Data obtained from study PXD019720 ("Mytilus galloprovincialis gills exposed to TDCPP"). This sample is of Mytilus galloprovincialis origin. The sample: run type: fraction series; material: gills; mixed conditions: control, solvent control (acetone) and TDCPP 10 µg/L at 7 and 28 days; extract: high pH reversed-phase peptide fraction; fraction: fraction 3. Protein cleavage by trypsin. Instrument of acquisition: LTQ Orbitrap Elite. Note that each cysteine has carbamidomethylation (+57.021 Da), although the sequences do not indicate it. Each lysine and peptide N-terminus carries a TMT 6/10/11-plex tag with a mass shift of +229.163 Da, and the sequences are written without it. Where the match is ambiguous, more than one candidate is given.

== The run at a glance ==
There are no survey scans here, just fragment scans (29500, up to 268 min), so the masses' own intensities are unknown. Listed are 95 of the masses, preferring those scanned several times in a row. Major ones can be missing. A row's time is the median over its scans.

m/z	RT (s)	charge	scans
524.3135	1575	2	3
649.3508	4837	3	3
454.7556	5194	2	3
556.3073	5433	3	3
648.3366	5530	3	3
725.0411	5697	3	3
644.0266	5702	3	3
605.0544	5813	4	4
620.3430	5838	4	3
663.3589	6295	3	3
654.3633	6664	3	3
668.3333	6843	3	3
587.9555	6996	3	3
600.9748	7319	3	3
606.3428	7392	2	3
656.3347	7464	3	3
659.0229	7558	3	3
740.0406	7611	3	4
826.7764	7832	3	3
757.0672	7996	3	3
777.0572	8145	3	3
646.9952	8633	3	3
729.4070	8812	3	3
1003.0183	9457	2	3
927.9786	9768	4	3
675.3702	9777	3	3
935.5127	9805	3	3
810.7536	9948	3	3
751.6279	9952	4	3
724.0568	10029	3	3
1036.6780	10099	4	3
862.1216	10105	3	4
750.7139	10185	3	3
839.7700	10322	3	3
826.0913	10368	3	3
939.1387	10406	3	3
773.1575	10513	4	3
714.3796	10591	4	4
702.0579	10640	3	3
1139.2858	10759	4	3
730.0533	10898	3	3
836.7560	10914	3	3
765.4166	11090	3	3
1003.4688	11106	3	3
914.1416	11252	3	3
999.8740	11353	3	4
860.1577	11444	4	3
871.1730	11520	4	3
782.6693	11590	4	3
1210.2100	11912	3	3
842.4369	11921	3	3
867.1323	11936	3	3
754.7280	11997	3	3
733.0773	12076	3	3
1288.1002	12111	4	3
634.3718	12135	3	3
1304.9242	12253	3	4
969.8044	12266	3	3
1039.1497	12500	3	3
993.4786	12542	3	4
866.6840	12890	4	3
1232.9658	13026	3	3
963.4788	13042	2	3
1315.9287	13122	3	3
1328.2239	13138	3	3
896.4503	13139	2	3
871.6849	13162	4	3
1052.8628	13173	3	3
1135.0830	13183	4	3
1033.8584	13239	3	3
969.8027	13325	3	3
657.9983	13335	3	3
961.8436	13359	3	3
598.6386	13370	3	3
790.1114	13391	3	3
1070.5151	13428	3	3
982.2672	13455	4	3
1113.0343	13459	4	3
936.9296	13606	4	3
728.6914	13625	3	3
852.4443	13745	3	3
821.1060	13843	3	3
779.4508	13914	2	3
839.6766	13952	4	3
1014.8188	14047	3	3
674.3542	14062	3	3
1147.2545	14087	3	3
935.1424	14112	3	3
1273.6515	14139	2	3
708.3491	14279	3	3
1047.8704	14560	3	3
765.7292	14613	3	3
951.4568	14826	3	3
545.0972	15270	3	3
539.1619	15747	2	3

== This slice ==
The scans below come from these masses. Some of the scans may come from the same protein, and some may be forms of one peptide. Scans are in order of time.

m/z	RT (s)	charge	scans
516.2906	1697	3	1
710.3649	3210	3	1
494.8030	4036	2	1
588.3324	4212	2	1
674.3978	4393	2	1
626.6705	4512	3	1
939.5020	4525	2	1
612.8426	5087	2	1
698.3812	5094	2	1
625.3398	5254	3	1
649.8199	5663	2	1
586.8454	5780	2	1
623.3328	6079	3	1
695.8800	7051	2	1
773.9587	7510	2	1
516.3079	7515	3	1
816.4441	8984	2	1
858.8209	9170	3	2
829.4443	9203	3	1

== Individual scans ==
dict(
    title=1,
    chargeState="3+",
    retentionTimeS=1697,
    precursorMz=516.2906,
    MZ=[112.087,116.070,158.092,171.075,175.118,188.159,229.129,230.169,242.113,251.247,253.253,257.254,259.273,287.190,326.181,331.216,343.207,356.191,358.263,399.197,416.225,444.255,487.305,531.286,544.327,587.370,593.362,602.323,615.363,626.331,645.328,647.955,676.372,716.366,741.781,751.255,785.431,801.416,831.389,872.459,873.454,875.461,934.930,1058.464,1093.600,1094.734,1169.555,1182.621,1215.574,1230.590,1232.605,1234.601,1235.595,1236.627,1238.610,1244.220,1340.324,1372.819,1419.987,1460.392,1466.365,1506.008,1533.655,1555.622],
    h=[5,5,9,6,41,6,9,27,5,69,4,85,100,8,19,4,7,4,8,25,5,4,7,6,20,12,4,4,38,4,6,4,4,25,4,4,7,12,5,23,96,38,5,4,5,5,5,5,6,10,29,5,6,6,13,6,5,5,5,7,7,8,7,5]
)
Peaks accounted for: 175.118 is y1; 230.169 is whole tag; 716.366 is y7; 326.181 is y3-NH3; 229.129 is y2-NH3; 158.092 is y1-NH3; 343.207 is y3; 531.286 is y5; 831.389 is y8; 112.087 is imm R-NH3; 331.216 is a1; 444.255 is y4; 602.323 is y6
Proposed sequence: EKDNASTPAR
Conf.: 90%

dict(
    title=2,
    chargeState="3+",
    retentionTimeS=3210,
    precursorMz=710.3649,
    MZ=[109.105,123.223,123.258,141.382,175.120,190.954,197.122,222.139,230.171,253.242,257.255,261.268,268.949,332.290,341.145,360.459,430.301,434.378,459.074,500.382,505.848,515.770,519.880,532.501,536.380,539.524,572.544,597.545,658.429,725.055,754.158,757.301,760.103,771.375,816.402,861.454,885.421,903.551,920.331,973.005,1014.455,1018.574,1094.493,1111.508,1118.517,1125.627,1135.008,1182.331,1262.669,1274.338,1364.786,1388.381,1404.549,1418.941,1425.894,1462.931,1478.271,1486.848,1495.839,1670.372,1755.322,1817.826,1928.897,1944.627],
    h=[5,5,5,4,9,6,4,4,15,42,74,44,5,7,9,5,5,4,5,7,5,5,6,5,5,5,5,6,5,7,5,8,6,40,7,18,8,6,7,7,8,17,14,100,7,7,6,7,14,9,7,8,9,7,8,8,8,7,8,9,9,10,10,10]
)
Peaks accounted for: 1111.508 is y9; 771.375 is y6; 1018.574 is b5; 230.171 is whole tag; 1094.493 is y9-NH3; 175.120 is y1; 341.145 is PEN internal; 1014.455 is y8; 885.421 is y7; 903.551 is b4
Proposed sequence: KAMNDPENPENQQR
Conf.: 90%

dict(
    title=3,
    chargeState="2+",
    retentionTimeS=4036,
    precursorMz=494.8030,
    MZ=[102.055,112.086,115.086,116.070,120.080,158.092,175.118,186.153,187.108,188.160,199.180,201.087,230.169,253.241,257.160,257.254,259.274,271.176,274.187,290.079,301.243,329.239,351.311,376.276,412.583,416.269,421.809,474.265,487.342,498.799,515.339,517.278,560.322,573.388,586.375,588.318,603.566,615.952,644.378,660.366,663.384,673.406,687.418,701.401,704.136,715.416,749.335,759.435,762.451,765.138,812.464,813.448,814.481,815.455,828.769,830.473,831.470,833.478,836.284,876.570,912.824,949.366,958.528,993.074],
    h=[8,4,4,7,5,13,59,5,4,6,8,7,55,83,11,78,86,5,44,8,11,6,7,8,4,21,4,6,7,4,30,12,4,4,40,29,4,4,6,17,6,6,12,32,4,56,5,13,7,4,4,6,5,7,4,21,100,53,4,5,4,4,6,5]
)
Peaks accounted for: 175.118 is y1; 715.416 is b5; 230.169 is whole tag; 274.187 is y2; 586.375 is b4; 515.339 is b3; 416.269 is b2; 660.366 is y6; 158.092 is y1-NH3; 687.418 is a5; 257.160 is y2-NH3; 301.243 is a1; 102.055 is imm E; 487.342 is a3; 474.265 is y4; 329.239 is b1; 814.481 is b6; 112.086 is imm R-NH3
Proposed sequence: VSVAEVR
Conf.: 95%

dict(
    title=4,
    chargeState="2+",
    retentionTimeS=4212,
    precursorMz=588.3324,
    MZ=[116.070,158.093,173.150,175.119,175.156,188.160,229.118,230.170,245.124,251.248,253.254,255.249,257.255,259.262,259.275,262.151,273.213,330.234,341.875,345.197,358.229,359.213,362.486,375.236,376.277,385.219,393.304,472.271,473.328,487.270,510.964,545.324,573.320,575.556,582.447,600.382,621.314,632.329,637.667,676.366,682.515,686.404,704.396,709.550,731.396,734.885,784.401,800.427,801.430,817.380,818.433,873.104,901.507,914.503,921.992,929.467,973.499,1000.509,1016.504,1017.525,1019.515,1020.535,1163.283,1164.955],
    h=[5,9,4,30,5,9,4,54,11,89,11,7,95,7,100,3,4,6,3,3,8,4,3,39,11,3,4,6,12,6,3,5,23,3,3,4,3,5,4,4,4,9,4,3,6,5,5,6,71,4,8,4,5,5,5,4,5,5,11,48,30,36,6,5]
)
Peaks accounted for: 801.430 is b5; 230.170 is whole tag; 375.236 is y3; 175.119 is y1; 573.320 is b3; 245.124 is y2-NH3; 158.093 is y1-NH3; 686.404 is b4; 358.229 is b1; 818.433 is y7; 330.234 is a1; 472.271 is b2; 800.427 is y7-H2O; 784.401 is b5-NH3; 545.324 is a3; 704.396 is y6; 262.151 is y2
Proposed sequence: QNTLDLSR
Conf.: 99%

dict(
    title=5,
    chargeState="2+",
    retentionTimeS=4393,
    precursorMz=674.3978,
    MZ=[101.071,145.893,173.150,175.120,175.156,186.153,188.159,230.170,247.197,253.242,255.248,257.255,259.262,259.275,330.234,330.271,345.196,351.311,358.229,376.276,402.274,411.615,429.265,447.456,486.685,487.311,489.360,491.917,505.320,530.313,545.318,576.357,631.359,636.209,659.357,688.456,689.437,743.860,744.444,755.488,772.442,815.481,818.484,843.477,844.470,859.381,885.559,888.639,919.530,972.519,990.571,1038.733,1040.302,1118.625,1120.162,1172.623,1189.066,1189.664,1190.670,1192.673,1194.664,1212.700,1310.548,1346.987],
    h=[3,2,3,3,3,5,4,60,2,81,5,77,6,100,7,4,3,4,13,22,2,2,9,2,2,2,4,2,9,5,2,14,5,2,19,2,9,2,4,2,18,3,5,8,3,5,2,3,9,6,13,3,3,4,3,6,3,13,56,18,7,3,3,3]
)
Peaks accounted for: 230.170 is whole tag; 376.276 is y1; 659.357 is b4; 772.442 is b5; 576.357 is y3; 358.229 is b1; 990.571 is y7; 505.320 is y2; 429.265 is b2; 919.530 is y6; 689.437 is y4; 843.477 is b6; 330.234 is a1; 972.519 is b7; 530.313 is b3; 631.359 is a4; 818.484 is y5; 744.444 is a5; 815.481 is a6; 101.071 is imm Q; 487.311 is y2-H2O
Proposed sequence: QATELAEK
Conf.: 99%

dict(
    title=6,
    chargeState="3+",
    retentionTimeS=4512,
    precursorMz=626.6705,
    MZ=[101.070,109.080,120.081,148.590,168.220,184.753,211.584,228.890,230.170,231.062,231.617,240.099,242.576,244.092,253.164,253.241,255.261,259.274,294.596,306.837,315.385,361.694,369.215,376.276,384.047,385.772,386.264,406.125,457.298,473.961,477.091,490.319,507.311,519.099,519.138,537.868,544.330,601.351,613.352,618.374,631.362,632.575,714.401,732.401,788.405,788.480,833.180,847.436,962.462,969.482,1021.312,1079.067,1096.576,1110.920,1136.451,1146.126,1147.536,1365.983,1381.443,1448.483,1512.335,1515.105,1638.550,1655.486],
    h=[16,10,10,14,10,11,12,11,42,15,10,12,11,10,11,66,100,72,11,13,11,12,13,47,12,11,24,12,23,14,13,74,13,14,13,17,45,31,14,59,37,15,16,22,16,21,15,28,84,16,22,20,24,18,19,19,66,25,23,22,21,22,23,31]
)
Peaks accounted for: 962.462 is b8; 490.319 is y2; 1147.536 is b10; 618.374 is y3; 376.276 is y1; 544.330 is b4; 230.170 is whole tag; 631.362 is b5; 601.351 is y3-NH3; 847.436 is b7; 386.264 is b2; 457.298 is b3; 788.480 is y5; 714.401 is b6-H2O; 101.070 is imm Q; 613.352 is b5-H2O
Proposed sequence: GVASSTDDQGLQNK
Conf.: 99%

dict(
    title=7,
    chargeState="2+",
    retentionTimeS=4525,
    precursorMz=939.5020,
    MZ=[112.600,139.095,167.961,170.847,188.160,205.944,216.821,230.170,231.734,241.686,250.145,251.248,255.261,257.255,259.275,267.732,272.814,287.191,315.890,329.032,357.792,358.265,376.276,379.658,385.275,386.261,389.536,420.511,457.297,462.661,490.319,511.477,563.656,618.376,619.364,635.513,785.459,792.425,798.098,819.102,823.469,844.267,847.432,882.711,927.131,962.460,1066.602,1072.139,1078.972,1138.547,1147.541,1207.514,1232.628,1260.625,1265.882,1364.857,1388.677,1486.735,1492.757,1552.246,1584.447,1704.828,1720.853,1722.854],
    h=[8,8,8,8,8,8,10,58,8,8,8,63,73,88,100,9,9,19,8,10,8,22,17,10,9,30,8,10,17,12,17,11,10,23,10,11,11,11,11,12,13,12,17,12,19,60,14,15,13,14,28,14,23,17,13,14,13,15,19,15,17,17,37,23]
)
The same neutral mass as scan 6, at another charge and at about the same time. Recurring here: that scan's b2, b3, b7, b8, b10, y1, y2 and y3.
Peaks accounted for: 962.460 is b8; 230.170 is whole tag; 386.261 is b2; 1147.541 is b10; 1232.628 is a11; 618.376 is y3; 358.265 is a2; 1492.757 is y12; 287.191 is b1; 376.276 is y1; 1260.625 is b11; 847.432 is b7; 457.297 is b3; 490.319 is y2; 1388.677 is b12
Proposed sequence: GVASSTDDQGLQNK
Conf.: 99%

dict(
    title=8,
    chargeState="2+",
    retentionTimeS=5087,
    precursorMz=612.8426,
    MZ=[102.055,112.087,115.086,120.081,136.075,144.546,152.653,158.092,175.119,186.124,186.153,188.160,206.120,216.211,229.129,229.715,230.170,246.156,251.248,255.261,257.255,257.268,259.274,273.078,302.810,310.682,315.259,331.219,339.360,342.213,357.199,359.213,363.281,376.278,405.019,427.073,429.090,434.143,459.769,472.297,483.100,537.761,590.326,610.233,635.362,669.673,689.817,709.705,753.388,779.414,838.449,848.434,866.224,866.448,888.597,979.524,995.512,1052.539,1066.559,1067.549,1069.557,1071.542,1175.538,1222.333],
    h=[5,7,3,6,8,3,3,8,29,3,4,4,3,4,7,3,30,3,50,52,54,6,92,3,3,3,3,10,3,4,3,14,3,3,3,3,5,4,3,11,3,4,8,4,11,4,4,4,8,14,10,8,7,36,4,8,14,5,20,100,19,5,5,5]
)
Peaks accounted for: 866.448 is b6; 230.170 is whole tag; 175.119 is y1; 779.414 is b5; 359.213 is b1; 472.297 is b2; 635.362 is b3; 331.219 is a1; 838.449 is a6; 136.075 is imm Y; 753.388 is y7; 979.524 is b7; 158.092 is y1-NH3; 848.434 is b6-H2O; 590.326 is y6; 229.129 is y2-NH3; 112.087 is imm R-NH3; 102.055 is imm E; 342.213 is y3-NH3; 246.156 is y2
Proposed sequence: EIYSGSLAR
Conf.: 99%

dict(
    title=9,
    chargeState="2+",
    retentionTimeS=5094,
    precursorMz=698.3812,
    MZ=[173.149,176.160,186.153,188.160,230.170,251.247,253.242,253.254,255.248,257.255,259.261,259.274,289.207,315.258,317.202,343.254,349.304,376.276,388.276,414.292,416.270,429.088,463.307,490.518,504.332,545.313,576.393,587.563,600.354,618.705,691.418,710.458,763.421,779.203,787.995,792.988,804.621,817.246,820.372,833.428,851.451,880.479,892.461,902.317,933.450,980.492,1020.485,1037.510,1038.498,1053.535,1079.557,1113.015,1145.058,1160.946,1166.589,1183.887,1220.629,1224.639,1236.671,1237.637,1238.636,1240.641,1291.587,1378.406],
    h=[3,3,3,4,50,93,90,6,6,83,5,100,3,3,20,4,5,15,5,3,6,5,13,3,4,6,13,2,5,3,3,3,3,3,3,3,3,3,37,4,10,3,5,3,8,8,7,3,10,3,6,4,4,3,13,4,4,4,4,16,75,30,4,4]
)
Peaks accounted for: 230.170 is whole tag; 820.372 is b5; 317.202 is b1; 376.276 is y1; 576.393 is y3; 463.307 is y2; 851.451 is y5; 980.492 is y6; 933.450 is b6; 1020.485 is b7; 545.313 is b3; 416.270 is b2; 1079.557 is y7; 388.276 is a2; 691.418 is y4; 289.207 is a1
Proposed sequence: SVECDLSK
Conf.: 99%
Looks chimeric with: LAGEYEQK, charge 2, m/z 698.40; its peaks: 414.292 is b2; 504.332 is y2; 600.354 is b4; 763.421 is b5; 892.461 is b6; 1053.535 is y7

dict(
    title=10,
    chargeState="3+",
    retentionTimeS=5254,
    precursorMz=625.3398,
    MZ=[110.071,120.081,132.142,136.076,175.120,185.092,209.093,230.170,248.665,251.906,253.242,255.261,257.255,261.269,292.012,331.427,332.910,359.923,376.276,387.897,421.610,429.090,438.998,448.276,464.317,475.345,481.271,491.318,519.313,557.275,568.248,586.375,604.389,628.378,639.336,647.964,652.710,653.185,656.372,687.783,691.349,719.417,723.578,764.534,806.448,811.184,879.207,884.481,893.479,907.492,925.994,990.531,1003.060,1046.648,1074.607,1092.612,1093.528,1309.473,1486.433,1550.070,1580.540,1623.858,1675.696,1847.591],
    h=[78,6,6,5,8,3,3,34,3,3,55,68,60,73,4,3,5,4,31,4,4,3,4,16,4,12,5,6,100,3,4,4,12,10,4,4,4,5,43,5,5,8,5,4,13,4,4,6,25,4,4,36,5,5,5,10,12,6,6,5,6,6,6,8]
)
Peaks accounted for: 519.313 is b3; 110.071 is imm H; 656.372 is b4; 990.531 is y7; 230.170 is whole tag; 376.276 is y1; 893.479 is y6; 448.276 is b2; 806.448 is y5; 475.345 is y2; 604.389 is y3; 628.378 is a4; 719.417 is y4; 120.081 is imm F; 884.481 is b6; 491.318 is a3; 586.375 is y3-H2O; 185.092 is PS internal
Proposed sequence: FAAHVEPSSDEVK
Conf.: 99%

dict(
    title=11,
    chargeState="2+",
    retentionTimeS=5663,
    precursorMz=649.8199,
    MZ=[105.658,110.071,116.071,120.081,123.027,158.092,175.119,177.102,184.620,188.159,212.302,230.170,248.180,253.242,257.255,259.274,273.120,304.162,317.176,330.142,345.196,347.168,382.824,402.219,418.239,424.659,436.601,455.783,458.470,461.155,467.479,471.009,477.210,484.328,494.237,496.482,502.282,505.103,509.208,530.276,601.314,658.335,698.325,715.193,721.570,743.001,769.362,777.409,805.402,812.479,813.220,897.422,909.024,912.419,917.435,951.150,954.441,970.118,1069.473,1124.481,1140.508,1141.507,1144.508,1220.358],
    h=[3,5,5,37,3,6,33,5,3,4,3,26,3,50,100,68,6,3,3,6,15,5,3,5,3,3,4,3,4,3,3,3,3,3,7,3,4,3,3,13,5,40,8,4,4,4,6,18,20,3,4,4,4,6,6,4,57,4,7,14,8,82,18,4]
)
Peaks accounted for: 954.441 is y9; 658.335 is b5; 120.081 is imm F; 175.119 is y1; 230.170 is whole tag; 805.402 is b6; 777.409 is a6; 345.196 is b1; 530.276 is b3; 698.325 is y6; 494.237 is y4; 330.142 is y3-NH3; 769.362 is y7; 158.092 is y1-NH3; 273.120 is y2-NH3; 402.219 is b2; 601.314 is b4; 347.168 is y3; 502.282 is a3; 897.422 is y8; 477.210 is y4-NH3
Proposed sequence: DGQAGFFGDR
Conf.: 75%

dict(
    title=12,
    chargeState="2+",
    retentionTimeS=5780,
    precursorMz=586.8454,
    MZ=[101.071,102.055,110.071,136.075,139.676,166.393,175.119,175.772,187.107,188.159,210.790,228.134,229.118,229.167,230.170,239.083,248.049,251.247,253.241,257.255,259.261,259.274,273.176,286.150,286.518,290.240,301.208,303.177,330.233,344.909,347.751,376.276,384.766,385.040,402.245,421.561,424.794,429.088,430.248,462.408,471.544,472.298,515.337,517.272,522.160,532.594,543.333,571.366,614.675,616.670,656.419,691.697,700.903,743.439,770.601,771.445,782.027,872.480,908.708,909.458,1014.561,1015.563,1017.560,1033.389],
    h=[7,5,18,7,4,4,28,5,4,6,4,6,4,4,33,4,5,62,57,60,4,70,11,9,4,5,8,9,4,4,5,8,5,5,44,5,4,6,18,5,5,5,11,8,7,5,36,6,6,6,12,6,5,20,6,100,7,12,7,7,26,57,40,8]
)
Peaks accounted for: 771.445 is b5; 402.245 is y3; 543.333 is b3; 230.170 is whole tag; 175.119 is y1; 743.439 is y6; 430.248 is b2; 872.480 is y7; 656.419 is b4; 515.337 is a3; 286.150 is y2-NH3; 303.177 is y2; 517.272 is y4; 301.208 is b1; 101.071 is imm Q; 102.055 is imm E
Proposed sequence: AELIDVQR
Conf.: 99%

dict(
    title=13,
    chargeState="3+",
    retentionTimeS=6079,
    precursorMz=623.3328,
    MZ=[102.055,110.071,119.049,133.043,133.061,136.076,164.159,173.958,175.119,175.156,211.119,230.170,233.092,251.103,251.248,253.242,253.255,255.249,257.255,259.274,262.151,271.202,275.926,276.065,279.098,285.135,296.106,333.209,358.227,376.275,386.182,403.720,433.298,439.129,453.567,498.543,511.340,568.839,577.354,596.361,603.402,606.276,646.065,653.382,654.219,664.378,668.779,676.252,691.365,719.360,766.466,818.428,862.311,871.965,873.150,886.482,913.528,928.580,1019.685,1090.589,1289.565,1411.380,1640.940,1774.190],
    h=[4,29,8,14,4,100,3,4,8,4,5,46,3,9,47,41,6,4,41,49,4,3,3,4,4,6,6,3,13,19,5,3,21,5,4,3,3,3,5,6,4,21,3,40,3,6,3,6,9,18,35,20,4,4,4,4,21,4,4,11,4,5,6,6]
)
Peaks accounted for: 230.170 is whole tag; 606.276 is b3; 433.298 is y2; 818.428 is b5; 376.275 is y1; 719.360 is b4; 133.043 is imm C(cam); 691.365 is a4; 664.378 is y5; 577.354 is y4; 102.055 is imm E
Proposed sequence: DTCIVISGESGSGK
Conf.: 90%

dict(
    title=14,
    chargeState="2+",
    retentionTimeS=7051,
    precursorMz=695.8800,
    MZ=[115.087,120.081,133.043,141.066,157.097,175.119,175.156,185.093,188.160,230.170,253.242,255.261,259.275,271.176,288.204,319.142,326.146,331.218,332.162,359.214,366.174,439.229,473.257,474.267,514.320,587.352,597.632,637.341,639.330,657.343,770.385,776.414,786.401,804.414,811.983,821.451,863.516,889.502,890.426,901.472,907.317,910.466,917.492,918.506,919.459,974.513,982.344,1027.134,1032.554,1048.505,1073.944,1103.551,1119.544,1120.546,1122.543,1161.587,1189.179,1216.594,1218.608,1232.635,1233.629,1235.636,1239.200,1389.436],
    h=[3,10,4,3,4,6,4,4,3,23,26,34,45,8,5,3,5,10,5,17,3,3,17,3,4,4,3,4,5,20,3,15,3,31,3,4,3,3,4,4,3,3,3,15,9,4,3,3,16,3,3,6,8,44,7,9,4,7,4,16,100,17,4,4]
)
Peaks accounted for: 804.414 is b5; 230.170 is whole tag; 657.343 is b4; 359.214 is b1; 473.257 is b2; 1032.554 is y9; 918.506 is y8; 776.414 is a5; 120.081 is imm F; 331.218 is a1; 271.176 is y2-NH3; 1103.551 is b8; 332.162 is PSF internal; 639.330 is b4-H2O; 288.204 is y2; 974.513 is b7; 821.451 is y7; 901.472 is y8-NH3; 587.352 is y5; 889.502 is a6; 474.267 is y4; 786.401 is b5-H2O; 917.492 is b6
Proposed sequence: ENPSFIGERL
Conf.: 99%

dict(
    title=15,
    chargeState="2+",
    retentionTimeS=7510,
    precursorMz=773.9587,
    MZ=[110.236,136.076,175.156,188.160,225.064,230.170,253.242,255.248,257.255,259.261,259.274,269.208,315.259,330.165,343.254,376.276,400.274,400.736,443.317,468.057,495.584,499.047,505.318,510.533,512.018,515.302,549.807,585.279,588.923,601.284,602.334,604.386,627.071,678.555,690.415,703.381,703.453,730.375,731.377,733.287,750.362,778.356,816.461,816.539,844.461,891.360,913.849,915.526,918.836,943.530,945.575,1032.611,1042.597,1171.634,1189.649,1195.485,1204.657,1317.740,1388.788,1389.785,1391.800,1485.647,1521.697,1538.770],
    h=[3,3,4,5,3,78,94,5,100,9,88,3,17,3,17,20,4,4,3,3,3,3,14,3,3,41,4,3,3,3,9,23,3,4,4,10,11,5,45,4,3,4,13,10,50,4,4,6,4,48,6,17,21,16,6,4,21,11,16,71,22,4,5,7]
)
Peaks accounted for: 230.170 is whole tag; 844.461 is b6; 943.530 is b7; 731.377 is b5; 515.302 is b3; 604.386 is y3; 1204.657 is y9; 1042.597 is b8; 376.276 is y1; 315.259 is a1; 1032.611 is y7; 343.254 is b1; 1171.634 is b9; 505.318 is y2; 816.461 is a6; 703.453 is y4; 816.539 is y5; 703.381 is a5; 602.334 is b4; 945.575 is y6; 400.274 is b2; 330.165 is SEL internal
Proposed sequence: IGDSELVVEK
Conf.: 99%

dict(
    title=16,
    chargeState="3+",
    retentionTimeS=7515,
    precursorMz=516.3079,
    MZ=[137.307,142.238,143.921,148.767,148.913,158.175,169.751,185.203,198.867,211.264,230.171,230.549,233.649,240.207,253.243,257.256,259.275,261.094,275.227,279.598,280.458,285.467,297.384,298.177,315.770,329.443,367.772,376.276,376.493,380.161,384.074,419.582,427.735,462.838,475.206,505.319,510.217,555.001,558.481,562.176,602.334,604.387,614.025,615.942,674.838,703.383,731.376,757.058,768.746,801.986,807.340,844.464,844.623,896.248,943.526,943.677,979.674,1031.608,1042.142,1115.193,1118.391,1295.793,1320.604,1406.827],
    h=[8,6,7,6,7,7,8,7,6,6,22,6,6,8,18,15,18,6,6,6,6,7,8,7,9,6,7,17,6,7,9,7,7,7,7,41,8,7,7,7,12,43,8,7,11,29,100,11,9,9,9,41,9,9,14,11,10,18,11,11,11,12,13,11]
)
The same neutral mass as scan 15, in a different charge state and at about the same time. The peaks in common include that scan's b4, b5, b6, b7, y1, y2 and y3.
Peaks accounted for: 731.376 is b5; 604.387 is y3; 505.319 is y2; 844.464 is b6; 703.383 is a5; 230.171 is whole tag; 376.276 is y1; 943.526 is b7; 602.334 is b4
Proposed sequence: IGDSELVVEK
Conf.: 99%

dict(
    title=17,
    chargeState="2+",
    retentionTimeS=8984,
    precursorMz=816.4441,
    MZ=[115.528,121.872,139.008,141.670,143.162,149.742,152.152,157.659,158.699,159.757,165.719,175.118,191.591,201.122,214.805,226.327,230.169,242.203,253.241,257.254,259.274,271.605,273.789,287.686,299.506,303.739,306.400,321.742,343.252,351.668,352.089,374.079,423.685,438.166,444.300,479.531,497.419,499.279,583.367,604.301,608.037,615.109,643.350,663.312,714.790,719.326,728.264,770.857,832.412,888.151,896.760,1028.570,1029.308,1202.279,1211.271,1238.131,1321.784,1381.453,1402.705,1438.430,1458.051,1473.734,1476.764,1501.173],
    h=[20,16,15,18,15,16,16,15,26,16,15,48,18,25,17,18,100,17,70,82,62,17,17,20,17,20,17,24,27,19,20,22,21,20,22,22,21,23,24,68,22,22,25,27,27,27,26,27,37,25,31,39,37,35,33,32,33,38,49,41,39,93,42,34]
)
Peaks accounted for: 230.169 is whole tag; 604.301 is y5; 175.118 is y1; 1028.570 is b7; 832.412 is y7; 719.326 is y6; 343.252 is b1; 444.300 is b2
Proposed sequence: LTLQDIDNISDR
Conf.: 90%

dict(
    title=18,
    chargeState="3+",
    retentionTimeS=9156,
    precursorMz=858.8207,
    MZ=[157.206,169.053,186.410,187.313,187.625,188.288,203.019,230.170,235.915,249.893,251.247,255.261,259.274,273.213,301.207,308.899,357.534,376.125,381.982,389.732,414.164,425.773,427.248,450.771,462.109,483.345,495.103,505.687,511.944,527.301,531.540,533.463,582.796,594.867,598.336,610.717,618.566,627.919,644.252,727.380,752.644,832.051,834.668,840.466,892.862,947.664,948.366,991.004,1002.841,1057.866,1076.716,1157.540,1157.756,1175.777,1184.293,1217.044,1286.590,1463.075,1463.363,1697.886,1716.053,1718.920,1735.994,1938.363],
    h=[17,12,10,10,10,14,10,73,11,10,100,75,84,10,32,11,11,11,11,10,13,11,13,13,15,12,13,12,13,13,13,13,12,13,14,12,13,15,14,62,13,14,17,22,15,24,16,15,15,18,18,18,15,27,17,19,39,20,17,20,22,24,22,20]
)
Peaks accounted for: 230.170 is whole tag; 727.380 is b5; 1286.590 is b10; 301.207 is b1; 1175.777 is y6; 947.664 is y4; 840.466 is b6; 1157.540 is b9; 1076.716 is y5; 1157.756 is y6-H2O; 598.336 is b4; 527.301 is b3; 273.213 is a1
Proposed sequence: APEAEISDDELVETLKK
Conf.: 99%

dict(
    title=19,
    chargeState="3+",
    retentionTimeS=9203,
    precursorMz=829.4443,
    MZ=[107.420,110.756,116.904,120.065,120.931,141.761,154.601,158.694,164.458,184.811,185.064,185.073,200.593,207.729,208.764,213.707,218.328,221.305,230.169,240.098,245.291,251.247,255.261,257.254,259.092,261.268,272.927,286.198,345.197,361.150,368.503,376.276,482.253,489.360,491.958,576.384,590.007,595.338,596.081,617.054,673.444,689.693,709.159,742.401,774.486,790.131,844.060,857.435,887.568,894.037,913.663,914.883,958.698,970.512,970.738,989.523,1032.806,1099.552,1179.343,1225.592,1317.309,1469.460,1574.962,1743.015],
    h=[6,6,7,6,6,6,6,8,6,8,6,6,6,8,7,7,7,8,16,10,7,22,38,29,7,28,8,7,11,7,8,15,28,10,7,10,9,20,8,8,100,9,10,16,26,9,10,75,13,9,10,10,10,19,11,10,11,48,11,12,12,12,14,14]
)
Peaks accounted for: 673.444 is y4; 857.435 is b5; 1099.552 is b7; 482.253 is b2; 774.486 is y5; 595.338 is b3; 970.512 is b6; 742.401 is b4; 230.169 is whole tag; 376.276 is y1; 887.568 is y6; 345.197 is b1; 489.360 is y2; 576.384 is y3; 259.092 is EE internal
Proposed sequence: DHLFDIEEEQNITPSIK
Conf.: 99%

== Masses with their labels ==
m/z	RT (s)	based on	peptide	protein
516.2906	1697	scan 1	EKDNASTPAR	Nucleolin (A0A8B6EPX2)
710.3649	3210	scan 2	KAMNDPENPENQQR	Talin (A0A8B6F0P5)
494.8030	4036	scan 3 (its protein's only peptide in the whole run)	VSVAEVR	Calmodulin (A0A8B6HCD1) (rests on one peptide)
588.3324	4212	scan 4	QNTLDLSR	Talin (A0A8B6F0P5)
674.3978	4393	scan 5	QATELAEK	FHA domain-containing protein (A0A8B6FS94)
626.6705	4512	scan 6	GVASSTDDQGLQNK	Talin (A0A8B6F0P5)
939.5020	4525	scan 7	GVASSTDDQGLQNK	Talin (A0A8B6F0P5)
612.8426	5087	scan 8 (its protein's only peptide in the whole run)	EIYSGSLAR	Tight junction protein 1 (A0A8B6GNZ5) (rests on one peptide)
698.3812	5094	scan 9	SVECDLSK	FHA domain-containing protein (A0A8B6FS94)
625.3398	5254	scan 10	FAAHVEPSSDEVK	hydroxyacylglutathione hydrolase (A0A8B6E436)
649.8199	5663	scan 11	DGQAGFFGDR (uncertain)	-
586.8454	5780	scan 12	AELIDVQR	FHA domain-containing protein (A0A8B6FS94)
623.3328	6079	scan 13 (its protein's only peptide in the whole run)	DTCIVISGESGSGK	Uncharacterized protein (A0A8B6BPN7) (rests on one peptide)
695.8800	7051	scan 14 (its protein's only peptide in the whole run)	ENPSFIGERL	Transporter (A0A8B6HK91) (rests on one peptide)
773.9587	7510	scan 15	IGDSELVVEK	Nucleolin (A0A8B6EPX2)
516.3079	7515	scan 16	IGDSELVVEK	Nucleolin (A0A8B6EPX2)
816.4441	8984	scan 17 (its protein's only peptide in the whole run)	LTLQDIDNISDR	Plexin A (A0A8B6HHP8) (rests on one peptide)
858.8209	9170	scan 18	APEAEISDDELVETLKK	FHA domain-containing protein (A0A8B6FS94)
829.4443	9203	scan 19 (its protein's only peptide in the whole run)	DHLFDIEEEQNITPSIK	Uncharacterized protein (A0A8B6HCM0) (rests on one peptide)

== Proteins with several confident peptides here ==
- Scans 1, 15 and 16: 2 peptides of Nucleolin (MGAL_10B047439, A0A8B6EPX2). These scans cover residues 290-299 and 307-316 of its 569 residues.
- Scans 2, 4, 6 and 7: 3 peptides of Talin (MGAL_10B081162, A0A8B6F0P5). These scans cover residues 548-555, 702-715 and 1184-1197 of its 1510 residues.
- Scans 5, 9, 12 and 18: 4 peptides of FHA domain-containing protein (MGAL_10B009428, A0A8B6FS94). These scans cover residues 491-498, 533-549, 1004-1011 and 1252-1259 of its 1391 residues.